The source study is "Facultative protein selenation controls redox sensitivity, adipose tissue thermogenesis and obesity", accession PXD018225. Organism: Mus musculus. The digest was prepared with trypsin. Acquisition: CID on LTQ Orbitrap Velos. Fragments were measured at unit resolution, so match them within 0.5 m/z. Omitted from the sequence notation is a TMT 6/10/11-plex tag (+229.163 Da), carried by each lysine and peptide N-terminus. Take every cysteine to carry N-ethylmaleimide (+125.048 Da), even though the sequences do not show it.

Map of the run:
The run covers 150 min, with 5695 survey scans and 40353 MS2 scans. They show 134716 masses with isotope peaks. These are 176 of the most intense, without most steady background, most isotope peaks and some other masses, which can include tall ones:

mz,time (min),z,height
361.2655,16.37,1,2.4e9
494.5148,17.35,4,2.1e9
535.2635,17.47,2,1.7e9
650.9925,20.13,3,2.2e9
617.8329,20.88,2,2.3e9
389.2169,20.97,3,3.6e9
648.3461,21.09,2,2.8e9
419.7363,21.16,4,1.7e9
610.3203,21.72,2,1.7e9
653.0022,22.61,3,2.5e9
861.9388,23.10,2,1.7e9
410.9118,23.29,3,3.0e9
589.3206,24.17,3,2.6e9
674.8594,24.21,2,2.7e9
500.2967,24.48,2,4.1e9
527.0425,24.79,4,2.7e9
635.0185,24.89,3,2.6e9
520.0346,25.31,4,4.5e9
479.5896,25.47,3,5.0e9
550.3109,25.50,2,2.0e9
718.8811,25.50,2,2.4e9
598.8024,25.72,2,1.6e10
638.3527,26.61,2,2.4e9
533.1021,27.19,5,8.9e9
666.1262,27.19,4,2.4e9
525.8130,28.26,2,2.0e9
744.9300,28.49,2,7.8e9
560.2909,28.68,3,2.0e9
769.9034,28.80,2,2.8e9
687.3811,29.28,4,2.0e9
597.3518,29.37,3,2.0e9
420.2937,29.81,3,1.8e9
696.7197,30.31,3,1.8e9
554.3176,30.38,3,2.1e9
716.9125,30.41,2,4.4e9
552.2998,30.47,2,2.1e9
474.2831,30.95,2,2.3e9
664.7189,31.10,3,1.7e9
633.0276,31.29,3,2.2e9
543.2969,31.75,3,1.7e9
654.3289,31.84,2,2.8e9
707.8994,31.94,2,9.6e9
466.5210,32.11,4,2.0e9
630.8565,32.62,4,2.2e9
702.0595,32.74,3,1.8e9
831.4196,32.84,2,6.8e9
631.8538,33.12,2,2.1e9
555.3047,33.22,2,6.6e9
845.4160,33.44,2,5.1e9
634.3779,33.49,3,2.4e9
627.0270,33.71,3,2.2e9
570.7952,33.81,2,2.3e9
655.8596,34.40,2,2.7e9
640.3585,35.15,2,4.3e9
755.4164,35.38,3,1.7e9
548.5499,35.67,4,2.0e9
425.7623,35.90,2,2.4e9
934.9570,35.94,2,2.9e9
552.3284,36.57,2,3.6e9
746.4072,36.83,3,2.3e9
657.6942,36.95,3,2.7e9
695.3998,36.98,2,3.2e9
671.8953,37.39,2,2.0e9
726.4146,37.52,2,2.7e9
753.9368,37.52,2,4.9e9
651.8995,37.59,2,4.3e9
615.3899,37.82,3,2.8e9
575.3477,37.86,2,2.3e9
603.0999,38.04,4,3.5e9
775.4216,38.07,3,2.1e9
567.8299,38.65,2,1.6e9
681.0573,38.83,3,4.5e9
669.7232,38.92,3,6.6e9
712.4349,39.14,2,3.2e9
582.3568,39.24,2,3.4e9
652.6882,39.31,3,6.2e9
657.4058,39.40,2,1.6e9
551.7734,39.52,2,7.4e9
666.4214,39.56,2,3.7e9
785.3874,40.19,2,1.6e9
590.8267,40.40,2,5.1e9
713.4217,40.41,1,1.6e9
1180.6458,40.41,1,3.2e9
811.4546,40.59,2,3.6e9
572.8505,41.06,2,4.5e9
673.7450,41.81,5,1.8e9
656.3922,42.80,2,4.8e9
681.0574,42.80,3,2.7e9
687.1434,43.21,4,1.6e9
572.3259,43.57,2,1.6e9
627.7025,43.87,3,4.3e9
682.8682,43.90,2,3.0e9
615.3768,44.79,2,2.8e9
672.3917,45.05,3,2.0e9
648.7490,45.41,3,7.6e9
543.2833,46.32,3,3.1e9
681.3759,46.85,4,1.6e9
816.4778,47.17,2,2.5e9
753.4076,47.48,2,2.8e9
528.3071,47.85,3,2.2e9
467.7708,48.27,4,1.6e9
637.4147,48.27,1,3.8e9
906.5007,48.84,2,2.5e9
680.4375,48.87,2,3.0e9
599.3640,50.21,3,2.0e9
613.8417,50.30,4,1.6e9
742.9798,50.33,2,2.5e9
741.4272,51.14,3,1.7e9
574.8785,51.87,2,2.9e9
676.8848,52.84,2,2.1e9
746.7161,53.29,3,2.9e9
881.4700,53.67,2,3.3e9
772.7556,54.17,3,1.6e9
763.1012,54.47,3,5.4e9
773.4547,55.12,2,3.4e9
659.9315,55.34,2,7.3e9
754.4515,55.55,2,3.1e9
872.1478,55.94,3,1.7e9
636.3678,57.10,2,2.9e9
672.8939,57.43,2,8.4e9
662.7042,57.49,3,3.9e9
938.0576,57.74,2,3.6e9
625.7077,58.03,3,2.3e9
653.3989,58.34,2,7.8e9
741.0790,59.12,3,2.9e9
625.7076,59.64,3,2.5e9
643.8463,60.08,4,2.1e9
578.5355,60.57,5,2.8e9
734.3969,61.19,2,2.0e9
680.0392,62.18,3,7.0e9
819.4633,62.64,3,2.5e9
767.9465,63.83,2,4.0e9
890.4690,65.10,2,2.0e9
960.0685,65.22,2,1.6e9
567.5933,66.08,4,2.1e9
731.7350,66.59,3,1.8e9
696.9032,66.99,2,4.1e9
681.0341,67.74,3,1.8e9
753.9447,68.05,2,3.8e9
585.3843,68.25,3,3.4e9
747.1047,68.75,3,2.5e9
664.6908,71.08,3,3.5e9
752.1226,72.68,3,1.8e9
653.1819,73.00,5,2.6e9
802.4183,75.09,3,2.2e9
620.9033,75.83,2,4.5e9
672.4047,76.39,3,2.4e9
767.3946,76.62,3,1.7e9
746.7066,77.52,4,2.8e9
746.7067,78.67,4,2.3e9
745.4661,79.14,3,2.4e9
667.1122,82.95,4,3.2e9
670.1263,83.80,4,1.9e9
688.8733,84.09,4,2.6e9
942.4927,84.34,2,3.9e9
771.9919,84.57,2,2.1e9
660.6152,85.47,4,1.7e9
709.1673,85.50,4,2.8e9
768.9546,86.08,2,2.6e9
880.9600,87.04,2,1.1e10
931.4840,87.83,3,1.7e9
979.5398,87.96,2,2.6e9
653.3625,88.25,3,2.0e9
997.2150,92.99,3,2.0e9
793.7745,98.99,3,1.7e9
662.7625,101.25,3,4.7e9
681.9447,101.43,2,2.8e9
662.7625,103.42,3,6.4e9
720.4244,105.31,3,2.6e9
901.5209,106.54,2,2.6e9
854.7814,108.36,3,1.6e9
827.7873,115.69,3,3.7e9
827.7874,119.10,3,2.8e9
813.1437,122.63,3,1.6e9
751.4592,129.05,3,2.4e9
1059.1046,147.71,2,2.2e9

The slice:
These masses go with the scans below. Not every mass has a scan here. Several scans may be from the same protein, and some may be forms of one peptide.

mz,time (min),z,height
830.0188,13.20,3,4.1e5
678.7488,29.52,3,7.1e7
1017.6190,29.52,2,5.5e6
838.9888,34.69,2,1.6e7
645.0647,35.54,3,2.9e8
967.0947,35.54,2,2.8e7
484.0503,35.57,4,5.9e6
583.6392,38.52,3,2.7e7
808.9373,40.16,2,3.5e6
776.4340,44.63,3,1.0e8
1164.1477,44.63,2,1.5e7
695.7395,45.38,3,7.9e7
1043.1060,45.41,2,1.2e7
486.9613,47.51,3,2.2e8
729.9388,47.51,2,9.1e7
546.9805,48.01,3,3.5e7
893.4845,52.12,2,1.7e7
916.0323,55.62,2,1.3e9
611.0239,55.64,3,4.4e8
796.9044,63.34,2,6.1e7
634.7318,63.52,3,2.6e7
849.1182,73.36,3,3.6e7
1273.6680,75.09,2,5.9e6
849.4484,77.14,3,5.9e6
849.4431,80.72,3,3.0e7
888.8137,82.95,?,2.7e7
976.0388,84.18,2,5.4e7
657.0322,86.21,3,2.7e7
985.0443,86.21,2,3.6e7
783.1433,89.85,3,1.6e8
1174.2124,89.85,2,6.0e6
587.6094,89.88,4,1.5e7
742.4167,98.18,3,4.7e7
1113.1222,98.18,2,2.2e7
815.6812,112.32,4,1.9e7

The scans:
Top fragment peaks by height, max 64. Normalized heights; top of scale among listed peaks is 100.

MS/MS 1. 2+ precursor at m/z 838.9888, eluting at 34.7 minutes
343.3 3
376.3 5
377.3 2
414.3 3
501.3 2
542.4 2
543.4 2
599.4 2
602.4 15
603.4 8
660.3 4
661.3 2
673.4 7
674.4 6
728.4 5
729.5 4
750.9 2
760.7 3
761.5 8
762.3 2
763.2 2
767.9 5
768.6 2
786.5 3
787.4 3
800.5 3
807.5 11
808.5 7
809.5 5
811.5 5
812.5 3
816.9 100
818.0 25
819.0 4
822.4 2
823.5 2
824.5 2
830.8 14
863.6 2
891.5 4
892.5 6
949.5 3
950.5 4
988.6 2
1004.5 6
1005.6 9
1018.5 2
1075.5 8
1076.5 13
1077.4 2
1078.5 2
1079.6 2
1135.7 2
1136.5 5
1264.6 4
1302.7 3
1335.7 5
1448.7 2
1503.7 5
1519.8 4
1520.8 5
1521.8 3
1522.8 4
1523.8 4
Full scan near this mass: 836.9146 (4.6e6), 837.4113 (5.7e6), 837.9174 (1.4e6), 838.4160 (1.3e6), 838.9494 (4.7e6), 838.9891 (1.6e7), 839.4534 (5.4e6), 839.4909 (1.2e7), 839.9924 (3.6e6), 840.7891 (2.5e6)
Assignment: LAQGEYIAPEK, 99%
Peak assignments:
- 343.3: b1
- 376.3: y1
- 377.3: y1 M+1
- 414.3: b2
- 542.4: b3
- 599.4: b4
- 602.4: y3
- 673.4: y4
- 728.4: b5
- 786.5: y5
- 830.8: prec-17^2
- 891.5: b6
- 949.5: y6
- 1004.5: b7
- 1075.5: b8
- 1135.7: y8

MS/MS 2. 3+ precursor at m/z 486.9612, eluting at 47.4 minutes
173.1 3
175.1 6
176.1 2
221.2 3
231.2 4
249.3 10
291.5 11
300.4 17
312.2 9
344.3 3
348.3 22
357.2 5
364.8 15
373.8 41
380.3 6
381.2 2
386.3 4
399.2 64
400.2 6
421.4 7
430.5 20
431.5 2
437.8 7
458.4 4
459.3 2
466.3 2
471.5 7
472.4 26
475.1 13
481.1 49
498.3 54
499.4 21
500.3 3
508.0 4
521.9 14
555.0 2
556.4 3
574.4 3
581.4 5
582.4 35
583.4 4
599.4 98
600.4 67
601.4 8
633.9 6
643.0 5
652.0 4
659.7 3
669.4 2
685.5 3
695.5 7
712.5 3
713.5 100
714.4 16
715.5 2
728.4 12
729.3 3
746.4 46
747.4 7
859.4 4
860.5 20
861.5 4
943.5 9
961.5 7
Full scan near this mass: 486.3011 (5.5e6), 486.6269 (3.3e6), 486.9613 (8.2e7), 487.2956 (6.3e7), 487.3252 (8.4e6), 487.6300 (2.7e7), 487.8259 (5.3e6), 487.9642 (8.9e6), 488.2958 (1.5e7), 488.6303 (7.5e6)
Assignment: VGITLFTVSHR, 99%
Peak assignments:
- 175.1: y1
- 300.4: y5^2
- 312.2: y2
- 348.3: b5-18^2
- 364.8: y6-18^2
- 373.8: y6^2
- 386.3: b2
- 399.2: y3
- 400.2: y3 M+1
- 430.5: y7^2
- 472.4: b7-18^2 or y8-17^2
- 498.3: y4
- 521.9: b8-18^2
- 574.4: b9^2
- 582.4: b4-18
- 583.4: b4-18 M+1
- 599.4: y5
- 643.0: b10^2
- 695.5: b5-18
- 713.5: b5
- 714.4: b5 M+1
- 728.4: y6-18
- 746.4: y6
- 747.4: y6 M+1
- 859.4: y7
- 860.5: b6
- 861.5: b6 M+1
- 943.5: y8-17 or b7-18

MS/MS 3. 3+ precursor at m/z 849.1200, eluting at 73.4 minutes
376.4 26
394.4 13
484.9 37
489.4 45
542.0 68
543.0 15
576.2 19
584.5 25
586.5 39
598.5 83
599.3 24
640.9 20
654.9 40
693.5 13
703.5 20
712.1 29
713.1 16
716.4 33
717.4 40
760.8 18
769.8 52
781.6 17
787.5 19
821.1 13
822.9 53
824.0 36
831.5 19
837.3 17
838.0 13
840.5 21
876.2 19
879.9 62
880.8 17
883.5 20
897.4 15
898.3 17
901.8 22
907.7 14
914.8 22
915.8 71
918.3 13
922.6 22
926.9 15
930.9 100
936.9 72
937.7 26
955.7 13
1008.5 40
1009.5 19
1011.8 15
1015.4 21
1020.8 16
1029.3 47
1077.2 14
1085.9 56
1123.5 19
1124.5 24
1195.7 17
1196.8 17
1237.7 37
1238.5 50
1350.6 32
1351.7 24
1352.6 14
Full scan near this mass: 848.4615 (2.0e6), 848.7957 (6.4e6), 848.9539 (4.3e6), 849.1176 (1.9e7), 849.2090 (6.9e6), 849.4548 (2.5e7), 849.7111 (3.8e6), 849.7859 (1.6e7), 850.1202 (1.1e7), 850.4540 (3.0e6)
Assignment: GAMITHQNIINDCSGFIK, 99%
Peak assignments:
- 376.4: y1
- 484.9: b7^2
- 489.4: y2
- 542.0: b8^2
- 584.5: b4-18
- 598.5: b9^2
- 654.9: b10^2
- 693.5: y4
- 703.5: b5
- 712.1: b11^2
- 769.8: b12^2
- 840.5: b6
- 883.5: b13^2
- 926.9: b14^2
- 955.7: b15^2
- 1008.5: y6
- 1009.5: y6 M+1
- 1029.3: y15^2 or b16^2
- 1085.9: b17^2
- 1123.5: y7
- 1195.7: b9
- 1237.7: y8
- 1350.6: y9
- 1351.7: y9 M+1

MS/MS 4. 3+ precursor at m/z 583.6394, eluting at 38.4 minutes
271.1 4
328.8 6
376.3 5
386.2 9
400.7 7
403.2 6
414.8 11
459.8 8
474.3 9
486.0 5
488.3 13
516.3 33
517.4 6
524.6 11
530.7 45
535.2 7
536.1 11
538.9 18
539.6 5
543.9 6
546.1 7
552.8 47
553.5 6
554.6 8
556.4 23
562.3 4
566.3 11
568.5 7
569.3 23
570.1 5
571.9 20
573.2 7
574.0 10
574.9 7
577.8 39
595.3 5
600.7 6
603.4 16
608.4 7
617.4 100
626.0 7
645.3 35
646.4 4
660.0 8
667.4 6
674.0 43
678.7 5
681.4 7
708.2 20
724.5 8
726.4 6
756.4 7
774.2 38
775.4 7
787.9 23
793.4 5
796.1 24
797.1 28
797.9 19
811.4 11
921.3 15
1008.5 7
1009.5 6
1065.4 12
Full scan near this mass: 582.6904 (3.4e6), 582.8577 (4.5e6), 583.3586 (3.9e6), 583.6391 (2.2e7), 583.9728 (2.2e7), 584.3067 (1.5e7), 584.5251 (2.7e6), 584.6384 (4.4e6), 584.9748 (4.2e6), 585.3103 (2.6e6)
Assignment: RGLQGSFEELCR, 99%
Peak assignments:
- 386.2: b1 or y2-17
- 403.2: y2
- 414.8: b6^2
- 488.3: b7^2
- 516.3: y3
- 517.4: y3 M+1
- 552.8: b8^2
- 556.4: b3
- 577.8: prec-18^3
- 617.4: b9^2
- 645.3: y4
- 646.4: y4 M+1
- 667.4: b4-17
- 674.0: b10^2
- 756.4: y5-18
- 774.2: y5
- 775.4: y5 M+1
- 787.9: b11^2
- 811.4: b6-17
- 921.3: y6
- 1008.5: y7
- 1009.5: y7 M+1
- 1065.4: y8

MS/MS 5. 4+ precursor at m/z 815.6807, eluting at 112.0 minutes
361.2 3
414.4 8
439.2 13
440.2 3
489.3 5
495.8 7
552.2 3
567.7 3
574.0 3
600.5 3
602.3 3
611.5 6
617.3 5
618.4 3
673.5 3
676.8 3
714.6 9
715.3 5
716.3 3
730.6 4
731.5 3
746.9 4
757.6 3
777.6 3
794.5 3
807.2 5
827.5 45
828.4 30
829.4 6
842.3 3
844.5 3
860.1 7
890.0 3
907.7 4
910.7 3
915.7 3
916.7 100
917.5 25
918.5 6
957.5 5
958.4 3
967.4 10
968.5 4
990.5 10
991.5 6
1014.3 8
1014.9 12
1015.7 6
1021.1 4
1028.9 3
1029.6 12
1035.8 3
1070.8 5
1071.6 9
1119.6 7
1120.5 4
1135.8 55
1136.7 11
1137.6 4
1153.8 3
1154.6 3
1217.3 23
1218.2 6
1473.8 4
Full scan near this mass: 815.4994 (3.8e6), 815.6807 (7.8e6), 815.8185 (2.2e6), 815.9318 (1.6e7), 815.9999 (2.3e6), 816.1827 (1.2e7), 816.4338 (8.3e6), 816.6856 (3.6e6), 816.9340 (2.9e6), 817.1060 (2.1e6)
Assignment: CQFGPTDKEEIPVLEYPLQQWR, 99%
Peak assignments:
- 361.2: y2
- 414.4: y6^2
- 489.3: y3
- 495.8: y7^2
- 617.3: y4
- 730.6: y5
- 827.5: y6
- 828.4: y6 M+1
- 860.1: b10^2
- 916.7: b11^2
- 990.5: y7
- 991.5: y7 M+1
- 1014.9: b13^2
- 1071.6: b14^2
- 1119.6: y8
- 1120.5: y8 M+1
- 1135.8: b15^2
- 1217.3: b16^2

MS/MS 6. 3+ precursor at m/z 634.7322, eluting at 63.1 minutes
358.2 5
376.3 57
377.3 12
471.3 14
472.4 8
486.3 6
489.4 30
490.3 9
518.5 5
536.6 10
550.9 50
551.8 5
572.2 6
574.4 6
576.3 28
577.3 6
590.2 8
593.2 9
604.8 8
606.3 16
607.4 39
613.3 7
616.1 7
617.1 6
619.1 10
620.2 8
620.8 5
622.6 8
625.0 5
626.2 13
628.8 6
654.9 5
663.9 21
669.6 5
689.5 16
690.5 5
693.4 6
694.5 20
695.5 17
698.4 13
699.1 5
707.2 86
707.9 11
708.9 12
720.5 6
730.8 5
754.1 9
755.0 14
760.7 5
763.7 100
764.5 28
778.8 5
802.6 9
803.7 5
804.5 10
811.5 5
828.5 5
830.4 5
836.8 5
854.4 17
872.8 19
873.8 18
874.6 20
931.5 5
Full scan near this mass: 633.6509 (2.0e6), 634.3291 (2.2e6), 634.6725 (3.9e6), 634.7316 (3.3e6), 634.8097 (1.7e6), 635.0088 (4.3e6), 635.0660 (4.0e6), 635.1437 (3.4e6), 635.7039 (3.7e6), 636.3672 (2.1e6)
Assignment: KCGVEIISLK, 99%
Peak assignments:
- 358.2: y1-18
- 376.3: y1
- 377.3: y1 M+1
- 471.3: y2-18
- 486.3: b4^2
- 489.4: y2
- 490.3: y2 M+1
- 550.9: b5^2
- 576.3: y3
- 577.3: y3 M+1
- 607.4: b6^2
- 663.9: b7^2
- 689.5: y4
- 690.5: y4 M+1
- 698.4: b8-18^2
- 707.2: b8^2
- 755.0: b9-18^2
- 802.6: y5
- 803.7: y5 M+1

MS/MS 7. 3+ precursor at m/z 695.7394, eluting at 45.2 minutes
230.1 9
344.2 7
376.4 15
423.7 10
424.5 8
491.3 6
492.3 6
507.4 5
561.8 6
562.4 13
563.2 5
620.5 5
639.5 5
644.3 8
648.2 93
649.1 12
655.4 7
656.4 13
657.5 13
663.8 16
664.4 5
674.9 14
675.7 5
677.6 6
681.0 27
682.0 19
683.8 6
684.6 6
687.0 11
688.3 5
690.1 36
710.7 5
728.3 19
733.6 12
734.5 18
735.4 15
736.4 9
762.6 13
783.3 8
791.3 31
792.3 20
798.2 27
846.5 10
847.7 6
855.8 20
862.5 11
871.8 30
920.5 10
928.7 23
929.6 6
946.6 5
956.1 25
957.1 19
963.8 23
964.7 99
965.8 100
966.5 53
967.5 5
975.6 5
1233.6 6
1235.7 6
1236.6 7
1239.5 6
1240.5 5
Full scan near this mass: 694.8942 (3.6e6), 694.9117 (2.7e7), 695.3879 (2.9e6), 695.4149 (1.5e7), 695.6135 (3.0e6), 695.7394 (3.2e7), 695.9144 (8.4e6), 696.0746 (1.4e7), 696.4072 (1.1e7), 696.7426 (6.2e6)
Assignment: NFANDATFEIKK, 99%
Peak assignments:
- 344.2: b1
- 376.4: y1
- 491.3: b2
- 562.4: b3
- 563.2: b3 M+1
- 620.5: b9^2
- 648.2: y7^2
- 690.1: prec-18^3
- 733.6: y2
- 762.6: y9^2
- 791.3: b5
- 792.3: b5 M+1
- 798.2: y10^2
- 846.5: y3 or b11-18^2
- 855.8: b11^2
- 862.5: b6
- 871.8: y11^2
- 975.6: y4
- 1239.5: b9
- 1240.5: b9 M+1

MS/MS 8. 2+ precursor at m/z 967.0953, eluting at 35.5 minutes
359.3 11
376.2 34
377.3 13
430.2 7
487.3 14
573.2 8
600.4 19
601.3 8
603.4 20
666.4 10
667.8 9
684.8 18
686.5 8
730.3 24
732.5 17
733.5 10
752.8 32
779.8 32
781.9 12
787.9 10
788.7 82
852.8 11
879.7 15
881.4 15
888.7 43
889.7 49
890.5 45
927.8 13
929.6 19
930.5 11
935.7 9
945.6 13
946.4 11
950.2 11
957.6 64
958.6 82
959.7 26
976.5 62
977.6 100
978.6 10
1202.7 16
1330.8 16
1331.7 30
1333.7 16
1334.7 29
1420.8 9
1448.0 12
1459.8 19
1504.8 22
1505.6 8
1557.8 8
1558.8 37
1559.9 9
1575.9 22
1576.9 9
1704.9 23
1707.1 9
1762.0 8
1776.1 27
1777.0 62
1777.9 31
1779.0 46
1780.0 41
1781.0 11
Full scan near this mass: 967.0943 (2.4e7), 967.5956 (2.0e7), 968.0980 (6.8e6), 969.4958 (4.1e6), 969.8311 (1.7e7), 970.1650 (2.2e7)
Assignment: EAGLKPFEQVK, 99%
Peak assignments:
- 359.3: b1
- 376.2: y1
- 430.2: b2
- 487.3: b3
- 600.4: b4
- 601.3: b4 M+1
- 603.4: y3
- 732.5: y4
- 733.5: y4 M+1
- 752.8: y9^2
- 787.9: y10^2
- 879.7: y5
- 929.6: a5
- 957.6: b5
- 976.5: y6
- 1330.8: b8
- 1333.7: y7
- 1557.8: b10

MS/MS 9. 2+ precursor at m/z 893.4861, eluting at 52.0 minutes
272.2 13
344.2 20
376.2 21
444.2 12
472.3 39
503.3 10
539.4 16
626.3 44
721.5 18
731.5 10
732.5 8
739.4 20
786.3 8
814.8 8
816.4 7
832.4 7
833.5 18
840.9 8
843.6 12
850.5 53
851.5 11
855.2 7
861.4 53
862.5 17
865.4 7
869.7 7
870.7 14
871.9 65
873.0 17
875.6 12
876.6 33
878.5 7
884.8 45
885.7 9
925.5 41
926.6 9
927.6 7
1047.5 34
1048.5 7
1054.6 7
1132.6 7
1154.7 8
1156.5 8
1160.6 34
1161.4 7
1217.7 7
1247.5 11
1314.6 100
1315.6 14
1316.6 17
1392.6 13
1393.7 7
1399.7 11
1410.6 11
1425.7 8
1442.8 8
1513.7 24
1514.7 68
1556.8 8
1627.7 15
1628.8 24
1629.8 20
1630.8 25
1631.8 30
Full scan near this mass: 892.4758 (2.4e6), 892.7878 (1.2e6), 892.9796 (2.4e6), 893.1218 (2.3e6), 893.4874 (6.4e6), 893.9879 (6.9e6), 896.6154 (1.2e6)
Assignment: NQPYEWISYK, 99%
Peak assignments:
- 344.2: b1
- 376.2: y1
- 444.2: a2
- 472.3: b2
- 539.4: y2
- 626.3: y3
- 721.5: y4-18
- 739.4: y4
- 861.4: b5
- 862.5: b5 M+1
- 884.8: prec-18^2
- 925.5: y5
- 926.6: y5 M+1
- 1047.5: b6
- 1048.5: b6 M+1
- 1054.6: y6
- 1132.6: a7
- 1160.6: b7
- 1161.4: b7 M+1
- 1217.7: y7
- 1247.5: b8
- 1314.6: y8
- 1315.6: y8 M+1
- 1392.6: b9-18
- 1410.6: b9
- 1425.7: y9-17
- 1442.8: y9

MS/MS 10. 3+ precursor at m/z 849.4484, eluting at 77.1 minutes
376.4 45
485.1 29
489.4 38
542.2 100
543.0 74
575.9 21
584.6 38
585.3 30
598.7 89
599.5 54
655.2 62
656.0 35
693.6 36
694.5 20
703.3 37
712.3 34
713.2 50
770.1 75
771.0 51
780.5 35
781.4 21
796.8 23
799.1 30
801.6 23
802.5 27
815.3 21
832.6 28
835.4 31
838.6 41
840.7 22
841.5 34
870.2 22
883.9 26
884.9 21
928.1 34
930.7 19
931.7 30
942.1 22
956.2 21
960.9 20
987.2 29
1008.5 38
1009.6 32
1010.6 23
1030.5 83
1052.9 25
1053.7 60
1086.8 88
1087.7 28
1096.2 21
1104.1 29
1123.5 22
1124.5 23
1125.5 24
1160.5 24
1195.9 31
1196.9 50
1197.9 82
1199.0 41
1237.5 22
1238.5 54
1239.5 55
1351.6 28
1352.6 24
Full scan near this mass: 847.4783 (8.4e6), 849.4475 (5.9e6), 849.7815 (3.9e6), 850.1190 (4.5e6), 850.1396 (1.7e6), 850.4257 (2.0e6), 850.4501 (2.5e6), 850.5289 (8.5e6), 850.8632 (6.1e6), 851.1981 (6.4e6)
Assignment: GAMITHQ[Deamidated]NIINDCSGFIK, 40%; GAMITHQN[Deamidated]IINDCSGFIK, 35%; GAMITHQNIIN[Deamidated]DCSGFIK, 20%
Peak assignments (first sequence):
- 376.4: y1
- 489.4: y2 or b3
- 693.6: y4
- 694.5: y4 M+1
- 712.3: b11^2
- 770.1: b12^2
- 780.5: y5
- 781.4: y5 M+1
- 840.7: b6
- 883.9: b13^2
- 956.2: b15^2
- 1008.5: y6
- 1123.5: y7
- 1237.5: y8

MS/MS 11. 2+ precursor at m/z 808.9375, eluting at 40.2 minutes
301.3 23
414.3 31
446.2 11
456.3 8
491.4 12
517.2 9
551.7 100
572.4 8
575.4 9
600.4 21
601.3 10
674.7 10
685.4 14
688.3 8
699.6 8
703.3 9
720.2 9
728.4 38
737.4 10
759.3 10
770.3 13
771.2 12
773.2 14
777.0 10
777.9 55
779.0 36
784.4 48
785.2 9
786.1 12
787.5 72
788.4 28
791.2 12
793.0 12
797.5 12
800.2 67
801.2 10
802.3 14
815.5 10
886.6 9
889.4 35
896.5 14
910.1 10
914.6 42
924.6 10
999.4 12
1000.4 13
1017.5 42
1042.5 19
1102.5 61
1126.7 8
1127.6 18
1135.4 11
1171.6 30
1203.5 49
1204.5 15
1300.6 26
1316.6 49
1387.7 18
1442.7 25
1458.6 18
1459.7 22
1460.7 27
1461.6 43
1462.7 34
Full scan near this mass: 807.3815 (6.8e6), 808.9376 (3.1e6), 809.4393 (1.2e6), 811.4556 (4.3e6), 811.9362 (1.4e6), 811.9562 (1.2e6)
Assignment: ALWQSVQEEAAR, 99%
Peak assignments:
- 301.3: b1
- 414.3: b2
- 446.2: y4
- 572.4: a3
- 575.4: y5
- 600.4: b3
- 601.3: b3 M+1
- 685.4: y6-18
- 703.3: y6
- 728.4: b4
- 787.5: a5
- 797.5: b5-18
- 800.2: prec-18^2
- 802.3: y7
- 815.5: b5
- 889.4: y8
- 896.5: b6-18
- 914.6: b6
- 999.4: y9-18
- 1000.4: y9-17
- 1017.5: y9
- 1042.5: b7
- 1171.6: b8
- 1203.5: y10
- 1204.5: y10 M+1
- 1300.6: b9
- 1316.6: y11
- 1442.7: b11

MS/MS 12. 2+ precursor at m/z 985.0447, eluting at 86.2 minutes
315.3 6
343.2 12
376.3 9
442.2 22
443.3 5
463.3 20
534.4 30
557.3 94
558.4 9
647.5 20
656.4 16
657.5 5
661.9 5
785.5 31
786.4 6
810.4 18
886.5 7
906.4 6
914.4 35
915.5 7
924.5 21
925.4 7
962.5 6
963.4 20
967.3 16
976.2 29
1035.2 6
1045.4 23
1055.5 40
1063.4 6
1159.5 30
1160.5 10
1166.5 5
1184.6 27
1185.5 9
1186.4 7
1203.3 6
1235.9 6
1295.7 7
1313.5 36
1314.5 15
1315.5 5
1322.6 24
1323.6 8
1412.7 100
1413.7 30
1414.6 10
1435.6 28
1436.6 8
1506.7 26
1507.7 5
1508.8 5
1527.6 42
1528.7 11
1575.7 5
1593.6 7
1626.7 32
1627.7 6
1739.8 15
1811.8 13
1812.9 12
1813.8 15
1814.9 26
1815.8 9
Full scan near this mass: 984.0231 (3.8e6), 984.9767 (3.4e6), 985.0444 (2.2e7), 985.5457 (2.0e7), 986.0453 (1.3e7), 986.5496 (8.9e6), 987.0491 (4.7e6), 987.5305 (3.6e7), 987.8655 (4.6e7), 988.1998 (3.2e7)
Assignment: LVDVEEMNYLASK, 99%
Peak assignments:
- 315.3: a1
- 343.2: b1
- 376.3: y1
- 442.2: b2
- 443.3: b2 M+1
- 463.3: y2
- 534.4: y3
- 557.3: b3
- 558.4: b3 M+1
- 647.5: y4
- 656.4: b4
- 785.5: b5
- 786.4: b5 M+1
- 810.4: y5
- 886.5: a6
- 906.4: y6-18
- 914.4: b6
- 915.5: b6 M+1
- 924.5: y6
- 925.4: y6 M+1
- 976.2: prec-18^2
- 1045.4: b7
- 1055.5: y7
- 1159.5: b8
- 1160.5: b8 M+1
- 1166.5: y8-18
- 1184.6: y8
- 1185.5: y8 M+1
- 1295.7: y9-18
- 1313.5: y9
- 1314.5: y9 M+1
- 1322.6: b9
- 1323.6: b9 M+1
- 1412.7: y10
- 1413.7: y10 M+1
- 1435.6: b10
- 1436.6: b10 M+1
- 1506.7: b11
- 1507.7: b11 M+1
- 1527.6: y11
- 1528.7: y11 M+1
- 1575.7: b12-18
- 1593.6: b12
- 1626.7: y12
- 1627.7: y12 M+1

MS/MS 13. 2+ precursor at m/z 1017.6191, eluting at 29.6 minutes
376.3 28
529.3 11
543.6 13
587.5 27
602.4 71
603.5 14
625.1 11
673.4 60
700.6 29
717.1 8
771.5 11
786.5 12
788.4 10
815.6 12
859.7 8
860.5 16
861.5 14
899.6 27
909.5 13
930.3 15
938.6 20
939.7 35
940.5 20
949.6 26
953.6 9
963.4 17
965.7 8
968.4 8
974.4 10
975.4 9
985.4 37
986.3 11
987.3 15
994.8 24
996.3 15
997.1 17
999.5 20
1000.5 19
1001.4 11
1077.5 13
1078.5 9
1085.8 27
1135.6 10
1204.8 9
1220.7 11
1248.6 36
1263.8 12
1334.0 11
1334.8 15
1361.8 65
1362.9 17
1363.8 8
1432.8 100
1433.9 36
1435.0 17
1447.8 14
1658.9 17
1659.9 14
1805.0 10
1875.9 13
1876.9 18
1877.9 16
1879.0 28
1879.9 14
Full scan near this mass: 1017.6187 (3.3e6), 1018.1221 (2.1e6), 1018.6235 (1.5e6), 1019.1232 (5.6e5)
Against scan 1, this peptide measures about 357.26 Da heavier. The peaks in common include that scan's y1, y3, y4, y5, y6 and y8. Moved by the same mass: that scan's b1 to 700.6 (b2 here), b2 to 771.5 (b3 here), b3 to 899.6 (b4 here), b5 to 1085.8 (b6 here), b6 to 1248.6 (b7 here).
Assignment: KLAQGEYIAPEK, 99%
Peak assignments:
- 376.3: y1
- 587.5: b1
- 602.4: y3
- 603.5: y3 M+1
- 625.1: b7^2
- 673.4: y4
- 700.6: b2
- 717.1: b9^2
- 771.5: b3
- 786.5: y5
- 899.6: b4
- 938.6: b5-18
- 939.7: b5-17
- 940.5: b5-17 M+1
- 949.6: y6
- 1085.8: b6
- 1135.6: y8
- 1248.6: b7
- 1263.8: y9
- 1334.8: y10
- 1361.8: b8
- 1362.9: b8 M+1
- 1432.8: b9
- 1433.9: b9 M+1
- 1447.8: y11
- 1658.9: b11
- 1659.9: b11 M+1

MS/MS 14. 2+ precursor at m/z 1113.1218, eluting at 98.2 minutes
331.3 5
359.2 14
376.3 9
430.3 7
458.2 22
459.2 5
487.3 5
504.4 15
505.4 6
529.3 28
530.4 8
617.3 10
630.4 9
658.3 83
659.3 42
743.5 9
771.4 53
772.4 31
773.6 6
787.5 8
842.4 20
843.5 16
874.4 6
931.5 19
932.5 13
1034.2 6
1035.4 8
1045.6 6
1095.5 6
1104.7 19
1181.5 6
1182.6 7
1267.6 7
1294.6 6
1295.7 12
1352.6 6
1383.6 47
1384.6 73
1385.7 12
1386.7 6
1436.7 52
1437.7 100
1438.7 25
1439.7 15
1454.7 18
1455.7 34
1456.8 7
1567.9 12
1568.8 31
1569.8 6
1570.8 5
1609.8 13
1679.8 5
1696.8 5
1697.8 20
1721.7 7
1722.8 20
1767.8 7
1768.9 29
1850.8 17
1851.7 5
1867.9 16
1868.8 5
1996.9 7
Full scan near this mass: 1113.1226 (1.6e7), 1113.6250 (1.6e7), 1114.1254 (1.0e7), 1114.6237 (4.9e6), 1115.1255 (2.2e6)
Assignment: EVAELAE[Dehydrated]CIGSGLIQK, 90%
Peak assignments:
- 331.3: a1
- 359.2: b1
- 376.3: y1
- 430.3: a2
- 458.2: b2
- 459.2: b2 M+1
- 487.3: y2-17
- 504.4: y2
- 505.4: y2 M+1
- 529.3: b3
- 530.4: b3 M+1
- 617.3: y3
- 630.4: a4
- 658.3: b4
- 659.3: b4 M+1
- 743.5: a5
- 771.4: b5
- 772.4: b5 M+1
- 787.5: y5
- 842.4: b6
- 874.4: y6
- 931.5: y7
- 932.5: y7 M+1
- 1181.5: b8
- 1294.6: b9
- 1383.6: y10
- 1437.7: y11-17
- 1454.7: y11
- 1567.9: y12
- 1679.8: y13-17
- 1696.8: y13
- 1721.7: b14
- 1767.8: y14

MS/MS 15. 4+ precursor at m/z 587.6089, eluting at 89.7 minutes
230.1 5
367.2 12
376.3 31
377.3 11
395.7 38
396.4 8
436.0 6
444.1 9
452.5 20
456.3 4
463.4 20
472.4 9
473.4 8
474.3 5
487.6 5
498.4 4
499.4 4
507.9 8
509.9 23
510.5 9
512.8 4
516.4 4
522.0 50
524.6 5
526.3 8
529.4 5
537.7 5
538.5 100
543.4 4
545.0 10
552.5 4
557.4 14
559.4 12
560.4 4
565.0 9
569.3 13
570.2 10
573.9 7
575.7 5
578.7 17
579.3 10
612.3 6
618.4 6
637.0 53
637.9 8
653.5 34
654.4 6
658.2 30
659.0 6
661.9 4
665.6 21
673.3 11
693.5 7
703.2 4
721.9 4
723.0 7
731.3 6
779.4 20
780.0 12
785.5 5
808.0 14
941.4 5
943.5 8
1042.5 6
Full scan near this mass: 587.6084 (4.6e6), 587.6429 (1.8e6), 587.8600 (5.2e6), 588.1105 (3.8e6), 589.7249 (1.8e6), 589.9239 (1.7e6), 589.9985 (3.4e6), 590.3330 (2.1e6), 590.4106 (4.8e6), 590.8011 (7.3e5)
Assignment: TLLPMTGVMVGDIGKK, 99%
Peak assignments:
- 376.3: y1
- 377.3: y1 M+1
- 395.7: y3^2
- 452.5: y4^2
- 472.4: b7^2
- 509.9: y5^2
- 522.0: b8^2 or y11^3
- 529.4: a3
- 538.5: y6^2
- 557.4: b3
- 637.0: b10^2
- 653.5: y8^2
- 665.6: b11^2
- 673.3: y15^3
- 703.2: y9^2
- 779.4: b13^2
- 785.5: b5
- 808.0: b14^2
- 943.5: b7
- 1042.5: b8

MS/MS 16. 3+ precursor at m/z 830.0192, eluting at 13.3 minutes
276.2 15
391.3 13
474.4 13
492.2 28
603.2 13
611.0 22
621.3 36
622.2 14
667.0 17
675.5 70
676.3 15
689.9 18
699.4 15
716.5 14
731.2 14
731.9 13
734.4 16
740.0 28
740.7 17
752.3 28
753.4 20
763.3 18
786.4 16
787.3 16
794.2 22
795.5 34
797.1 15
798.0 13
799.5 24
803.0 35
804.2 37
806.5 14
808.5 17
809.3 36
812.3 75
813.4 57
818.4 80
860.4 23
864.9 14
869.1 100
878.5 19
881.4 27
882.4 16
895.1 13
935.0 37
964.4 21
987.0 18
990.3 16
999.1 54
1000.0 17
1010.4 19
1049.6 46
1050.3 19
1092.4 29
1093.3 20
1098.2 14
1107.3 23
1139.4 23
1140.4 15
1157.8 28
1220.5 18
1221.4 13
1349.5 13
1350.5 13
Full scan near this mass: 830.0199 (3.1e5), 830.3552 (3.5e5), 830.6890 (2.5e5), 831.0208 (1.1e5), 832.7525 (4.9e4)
Assignment: QEEM[Oxidation]NSQQEEEEMETDTR, 99%
Peak assignments:
- 276.2: y2
- 391.3: y3
- 492.2: y4
- 621.3: y5
- 622.2: y5 M+1
- 675.5: b9^2
- 689.9: y11-18^2
- 740.0: b10^2
- 752.3: y6
- 763.3: b4
- 795.5: b11-18^2
- 804.2: b11^2
- 806.5: y13^2
- 869.1: b12^2
- 881.4: y7
- 882.4: y7 M+1
- 964.4: b6
- 999.1: b14^2
- 1010.4: y8
- 1049.6: b15^2
- 1092.4: b7
- 1093.3: b7 M+1
- 1139.4: y9
- 1140.4: y9 M+1
- 1220.5: b8
- 1221.4: b8 M+1
- 1349.5: b9
- 1350.5: b9 M+1

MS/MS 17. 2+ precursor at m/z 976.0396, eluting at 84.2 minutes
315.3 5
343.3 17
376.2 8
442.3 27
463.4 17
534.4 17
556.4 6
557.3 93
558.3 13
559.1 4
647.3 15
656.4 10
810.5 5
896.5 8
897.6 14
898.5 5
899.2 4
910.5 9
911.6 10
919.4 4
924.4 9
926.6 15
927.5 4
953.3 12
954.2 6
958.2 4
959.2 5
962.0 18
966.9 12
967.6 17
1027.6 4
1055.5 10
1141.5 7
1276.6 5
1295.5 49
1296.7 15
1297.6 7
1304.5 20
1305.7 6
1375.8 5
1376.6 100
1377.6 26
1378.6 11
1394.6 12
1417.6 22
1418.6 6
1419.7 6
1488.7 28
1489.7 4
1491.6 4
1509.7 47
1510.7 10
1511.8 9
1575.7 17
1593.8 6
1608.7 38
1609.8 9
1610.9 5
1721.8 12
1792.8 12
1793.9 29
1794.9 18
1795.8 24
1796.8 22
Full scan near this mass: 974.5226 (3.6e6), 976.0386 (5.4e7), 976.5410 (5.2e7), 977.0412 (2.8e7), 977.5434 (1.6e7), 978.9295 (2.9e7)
Assignment: LVDVEE[Dehydrated]MNYLASK, 45%; LVDVE[Dehydrated]EMNYLASK, 45%
Peak assignments (first sequence):
- 315.3: a1
- 343.3: b1
- 376.2: y1
- 442.3: b2
- 463.4: y2
- 534.4: y3
- 557.3: b3
- 558.3: b3 M+1
- 647.3: y4
- 656.4: b4
- 810.5: y5
- 896.5: b6
- 924.4: y6
- 966.9: prec-18^2
- 1027.6: b7
- 1055.5: y7
- 1141.5: b8
- 1276.6: a9
- 1295.5: y9
- 1296.7: y9 M+1
- 1304.5: b9
- 1305.7: b9 M+1
- 1376.6: y10-18
- 1394.6: y10
- 1417.6: b10
- 1418.6: b10 M+1
- 1488.7: b11
- 1489.7: b11 M+1
- 1491.6: y11-18
- 1509.7: y11
- 1510.7: y11 M+1
- 1575.7: b12
- 1608.7: y12
- 1609.8: y12 M+1

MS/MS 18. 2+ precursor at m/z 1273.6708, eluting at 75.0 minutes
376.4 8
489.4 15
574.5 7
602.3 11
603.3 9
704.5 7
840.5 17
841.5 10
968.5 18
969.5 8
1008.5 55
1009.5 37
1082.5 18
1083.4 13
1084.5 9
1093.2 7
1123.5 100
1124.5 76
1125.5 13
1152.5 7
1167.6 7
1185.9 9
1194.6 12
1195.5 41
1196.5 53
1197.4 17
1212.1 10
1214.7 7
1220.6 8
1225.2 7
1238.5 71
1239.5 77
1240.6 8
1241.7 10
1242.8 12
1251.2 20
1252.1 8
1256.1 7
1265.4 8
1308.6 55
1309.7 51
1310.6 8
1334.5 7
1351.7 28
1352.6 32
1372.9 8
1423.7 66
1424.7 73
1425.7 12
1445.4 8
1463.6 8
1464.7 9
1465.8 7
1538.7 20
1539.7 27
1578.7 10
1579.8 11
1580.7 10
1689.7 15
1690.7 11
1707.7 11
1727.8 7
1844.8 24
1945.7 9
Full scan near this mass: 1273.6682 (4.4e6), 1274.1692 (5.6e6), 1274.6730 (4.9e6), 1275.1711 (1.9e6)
Compared with scan 3, the neutral mass is about 0.99 Da heavier. The peaks in common include scan 3's b6, b9, y1, y2, y6 and y7.
Assignment: GAMITHQNIIN[Deamidated]DCSGFIK, 98%
Peak assignments:
- 376.4: y1
- 489.4: y2
- 602.3: b4
- 840.5: b6
- 841.5: b6 M+1
- 968.5: b7
- 969.5: b7 M+1
- 1008.5: y6
- 1009.5: y6 M+1
- 1082.5: b8
- 1083.4: b8 M+1
- 1123.5: y7
- 1124.5: y7 M+1
- 1167.6: a9
- 1195.5: b9
- 1220.6: y8-18
- 1238.5: y8
- 1265.4: prec-17^2
- 1308.6: b10
- 1309.7: b10 M+1
- 1334.5: y9-17
- 1351.7: y9
- 1423.7: b11
- 1424.7: b11 M+1
- 1464.7: y10
- 1465.8: y10 M+1
- 1538.7: b12
- 1578.7: y11
- 1579.8: y11 M+1
- 1689.7: y12-17
- 1690.7: y12-17 M+1

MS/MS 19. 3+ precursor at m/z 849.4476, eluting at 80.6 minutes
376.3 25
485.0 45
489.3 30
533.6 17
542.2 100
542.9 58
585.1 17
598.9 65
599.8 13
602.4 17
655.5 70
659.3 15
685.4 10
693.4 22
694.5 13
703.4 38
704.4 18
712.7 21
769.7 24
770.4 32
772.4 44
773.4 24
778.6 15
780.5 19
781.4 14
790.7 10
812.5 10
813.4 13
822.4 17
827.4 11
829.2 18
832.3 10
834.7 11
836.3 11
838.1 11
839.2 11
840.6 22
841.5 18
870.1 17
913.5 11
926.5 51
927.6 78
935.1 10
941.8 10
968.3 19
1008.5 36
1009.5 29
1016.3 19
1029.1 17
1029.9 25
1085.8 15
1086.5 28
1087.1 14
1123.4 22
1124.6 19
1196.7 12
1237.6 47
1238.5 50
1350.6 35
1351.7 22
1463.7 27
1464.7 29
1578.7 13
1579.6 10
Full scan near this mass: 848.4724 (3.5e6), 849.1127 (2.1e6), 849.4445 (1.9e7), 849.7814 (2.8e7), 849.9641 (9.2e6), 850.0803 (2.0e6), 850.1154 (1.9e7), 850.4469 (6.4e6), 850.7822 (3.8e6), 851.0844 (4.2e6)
Same neutral mass as scan 18, in a different charge state, but 6 min later. A modification may sit on another residue here, which would move the fragments between the two sites. Shared peaks include that scan's b4, b6, b7, y1, y2, y6, y7 and y11.
Assignment: GAMITHQN[Deamidated]IINDCSGFIK, 80%; GAMITHQ[Deamidated]NIINDCSGFIK, 15%
Peak assignments (first sequence):
- 376.3: y1
- 485.0: b7^2
- 489.3: y2
- 542.2: b8^2
- 598.9: b9^2
- 602.4: b4
- 655.5: b10^2
- 685.4: b5-18
- 693.4: y4
- 703.4: b5
- 704.4: b5 M+1
- 712.7: b11^2
- 780.5: y5
- 822.4: b6-18
- 840.6: b6
- 927.6: b14^2
- 968.3: b7
- 1008.5: y6
- 1009.5: y6 M+1
- 1029.9: b16^2 or y15^2
- 1123.4: y7
- 1124.6: y7 M+1
- 1196.7: b9
- 1237.6: y8
- 1350.6: y9
- 1351.7: y9 M+1
- 1463.7: y10
- 1464.7: y10 M+1
- 1578.7: y11
- 1579.6: y11 M+1

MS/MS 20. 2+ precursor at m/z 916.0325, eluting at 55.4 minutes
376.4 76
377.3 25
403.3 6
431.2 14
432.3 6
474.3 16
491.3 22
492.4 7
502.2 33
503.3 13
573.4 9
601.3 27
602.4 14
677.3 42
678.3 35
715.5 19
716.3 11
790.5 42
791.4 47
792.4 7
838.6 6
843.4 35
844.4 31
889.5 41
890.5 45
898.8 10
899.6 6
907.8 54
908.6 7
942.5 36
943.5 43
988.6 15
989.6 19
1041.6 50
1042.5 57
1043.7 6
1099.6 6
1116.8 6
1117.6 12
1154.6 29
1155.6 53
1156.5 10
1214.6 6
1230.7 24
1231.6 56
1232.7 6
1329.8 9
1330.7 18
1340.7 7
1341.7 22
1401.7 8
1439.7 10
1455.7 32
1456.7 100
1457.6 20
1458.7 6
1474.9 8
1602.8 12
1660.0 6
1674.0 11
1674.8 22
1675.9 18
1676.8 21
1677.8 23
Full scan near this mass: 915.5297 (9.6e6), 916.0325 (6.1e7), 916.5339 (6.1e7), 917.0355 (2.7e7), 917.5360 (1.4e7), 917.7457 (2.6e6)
Assignment: SNAVNQVVLWDK, 99%
Peak assignments:
- 376.4: y1
- 377.3: y1 M+1
- 403.3: a2
- 431.2: b2
- 474.3: a3 or y2-17
- 491.3: y2
- 492.4: y2 M+1
- 502.2: b3
- 503.3: b3 M+1
- 573.4: a4
- 601.3: b4
- 602.4: b4 M+1
- 677.3: y3
- 715.5: b5
- 716.3: b5 M+1
- 790.5: y4
- 843.4: b6
- 889.5: y5
- 907.8: prec-17^2
- 942.5: b7
- 988.6: y6
- 1041.6: b8
- 1099.6: y7-17
- 1116.8: y7
- 1154.6: b9
- 1230.7: y8
- 1329.8: y9
- 1340.7: b10
- 1455.7: b11

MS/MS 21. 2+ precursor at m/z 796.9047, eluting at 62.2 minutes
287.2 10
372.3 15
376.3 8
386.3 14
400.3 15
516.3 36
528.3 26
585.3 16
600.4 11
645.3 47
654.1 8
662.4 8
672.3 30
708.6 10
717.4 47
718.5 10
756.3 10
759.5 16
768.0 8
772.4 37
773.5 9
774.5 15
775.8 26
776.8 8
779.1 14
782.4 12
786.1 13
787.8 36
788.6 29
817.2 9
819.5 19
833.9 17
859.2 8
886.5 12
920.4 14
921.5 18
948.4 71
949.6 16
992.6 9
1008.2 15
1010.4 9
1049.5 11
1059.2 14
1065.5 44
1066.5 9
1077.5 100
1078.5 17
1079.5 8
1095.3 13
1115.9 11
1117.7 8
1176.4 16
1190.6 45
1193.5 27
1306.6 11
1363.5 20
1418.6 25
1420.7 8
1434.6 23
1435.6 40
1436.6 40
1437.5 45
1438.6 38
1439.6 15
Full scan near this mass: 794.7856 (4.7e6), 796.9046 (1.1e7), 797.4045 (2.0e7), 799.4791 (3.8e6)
Compared with scan 4, this peptide measures about 156.10 Da lighter. The peaks in common include that scan's y3, y4, y6 and y8. Moved by the same mass: scan 4's b3 to 400.3 (b2 here).
Assignment: GLQGSFEELCR, 99%
Peak assignments:
- 287.2: b1
- 372.3: a2
- 400.3: b2
- 516.3: y3
- 528.3: b3
- 585.3: b4
- 645.3: y4
- 654.1: y10^2
- 672.3: b5
- 756.3: y5-18
- 787.8: prec-18^2
- 819.5: b6
- 921.5: y6
- 948.4: b7
- 949.6: b7 M+1
- 1049.5: a8
- 1065.5: y8
- 1066.5: y8 M+1
- 1077.5: b8
- 1078.5: b8 M+1
- 1176.4: y9-17
- 1190.6: b9
- 1193.5: y9
- 1306.6: y10
- 1418.6: b10

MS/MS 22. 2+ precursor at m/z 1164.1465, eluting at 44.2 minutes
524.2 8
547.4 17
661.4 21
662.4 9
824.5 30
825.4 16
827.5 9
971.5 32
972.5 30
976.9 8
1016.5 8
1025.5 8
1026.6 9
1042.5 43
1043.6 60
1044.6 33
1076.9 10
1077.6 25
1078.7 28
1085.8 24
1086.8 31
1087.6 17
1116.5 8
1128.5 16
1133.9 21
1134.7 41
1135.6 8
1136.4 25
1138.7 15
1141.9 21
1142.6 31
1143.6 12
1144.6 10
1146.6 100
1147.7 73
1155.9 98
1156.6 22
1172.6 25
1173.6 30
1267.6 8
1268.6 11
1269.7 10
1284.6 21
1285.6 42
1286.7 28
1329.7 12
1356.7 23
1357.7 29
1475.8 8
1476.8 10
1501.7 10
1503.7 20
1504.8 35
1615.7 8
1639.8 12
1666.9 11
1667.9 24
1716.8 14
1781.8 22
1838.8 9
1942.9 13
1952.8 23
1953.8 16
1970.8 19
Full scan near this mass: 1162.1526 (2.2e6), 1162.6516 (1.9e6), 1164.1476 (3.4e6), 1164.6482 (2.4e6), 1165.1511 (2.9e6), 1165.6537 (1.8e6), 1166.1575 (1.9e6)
Assignment: RLITNSEEIAFYNGNK, 99%
Peak assignments:
- 547.4: y3
- 661.4: y4
- 662.4: y4 M+1
- 824.5: y5
- 825.4: y5 M+1
- 827.5: b5
- 971.5: y6
- 976.9: b15^2
- 1026.6: b7-17
- 1042.5: y7
- 1043.6: b7
- 1044.6: b7 M+1
- 1172.6: b8
- 1268.6: b9-17
- 1269.7: b9-17 M+1
- 1284.6: y9
- 1285.6: b9
- 1286.7: b9 M+1
- 1356.7: b10
- 1475.8: a11
- 1503.7: b11
- 1666.9: b12

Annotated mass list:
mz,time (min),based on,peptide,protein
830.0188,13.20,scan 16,QEEM[Oxidation]NSQQEEEEMETDTR,Sf3b2
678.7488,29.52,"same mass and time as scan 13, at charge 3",KLAQGEYIAPEK,Acsl1 (or a close relative)
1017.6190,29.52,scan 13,KLAQGEYIAPEK,Acsl1 (or a close relative)
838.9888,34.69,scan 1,LAQGEYIAPEK,Acsl1 (or a close relative)
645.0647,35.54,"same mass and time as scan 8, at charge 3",EAGLKPFEQVK,Acsl1
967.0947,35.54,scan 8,EAGLKPFEQVK,Acsl1
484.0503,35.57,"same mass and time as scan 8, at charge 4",EAGLKPFEQVK,Acsl1
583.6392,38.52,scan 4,RGLQGSFEELCR,Acsl1
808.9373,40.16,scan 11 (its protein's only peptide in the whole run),ALWQSVQEEAAR,Hpdl (rests on one peptide)
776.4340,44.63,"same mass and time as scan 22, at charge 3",RLITNSEEIAFYNGNK,Abcd3
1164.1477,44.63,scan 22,RLITNSEEIAFYNGNK,Abcd3
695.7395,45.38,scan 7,NFANDATFEIKK,Pdha1
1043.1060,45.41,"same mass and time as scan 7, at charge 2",NFANDATFEIKK,Pdha1
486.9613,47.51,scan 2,VGITLFTVSHR,Abcd3
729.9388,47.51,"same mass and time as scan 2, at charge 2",VGITLFTVSHR,Abcd3
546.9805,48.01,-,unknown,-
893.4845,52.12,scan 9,NQPYEWISYK,Acsl1
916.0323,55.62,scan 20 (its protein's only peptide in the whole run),SNAVNQVVLWDK,Arxes1 (rests on one peptide)
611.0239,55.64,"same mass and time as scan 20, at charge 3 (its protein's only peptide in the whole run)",SNAVNQVVLWDK,Arxes1 (rests on one peptide)
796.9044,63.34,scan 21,GLQGSFEELCR,Acsl1
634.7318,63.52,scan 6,KCGVEIISLK,Acsl1
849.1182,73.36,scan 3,GAMITHQNIINDCSGFIK,Acsl1
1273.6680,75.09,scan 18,GAMITHQNIIN[Deamidated]DCSGFIK,Acsl1
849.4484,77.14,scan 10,GAMITHQ[Deamidated]NIINDCSGFIK (site uncertain),Acsl1
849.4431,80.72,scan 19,GAMITHQN[Deamidated]IINDCSGFIK (site uncertain),Acsl1
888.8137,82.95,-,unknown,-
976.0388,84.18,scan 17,LVDVEE[Dehydrated]MNYLASK (site uncertain),Acsl1
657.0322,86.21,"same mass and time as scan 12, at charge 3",LVDVEEMNYLASK,Acsl1
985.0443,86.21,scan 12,LVDVEEMNYLASK,Acsl1
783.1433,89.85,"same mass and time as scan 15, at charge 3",TLLPMTGVMVGDIGKK,Acox3
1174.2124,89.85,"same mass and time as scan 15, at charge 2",TLLPMTGVMVGDIGKK,Acox3
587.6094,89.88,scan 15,TLLPMTGVMVGDIGKK,Acox3
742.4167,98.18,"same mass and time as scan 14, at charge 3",EVAELAE[Dehydrated]CIGSGLIQK,Acsl1
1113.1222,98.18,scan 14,EVAELAE[Dehydrated]CIGSGLIQK,Acsl1
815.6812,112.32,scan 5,CQFGPTDKEEIPVLEYPLQQWR,Acox3

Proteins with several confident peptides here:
- Scans 1, 3, 4, 6, 8, 9, 10, 12, 13, 14, 17, 18, 19 and 21: 10 peptides of Long-chain-fatty-acid--CoA ligase 1 (Acsl1, P41216). These scans cover residues 116-141, 241-250, 286-303, 492-504, 562-573, 616-627 and 645-655 of its 699 residues. 2 of the peptides could also come from a close relative.
- Scans 2 and 22: 2 peptides of ATP-binding cassette sub-family D member 3 (Abcd3, P55096). These scans cover residues 271-286 and 616-626 of its 659 residues.
- Scans 5 and 15: 2 peptides of Peroxisomal acyl-coenzyme A oxidase 3 (Acox3, Q9EPL9). These scans cover residues 235-250 and 334-355 of its 700 residues.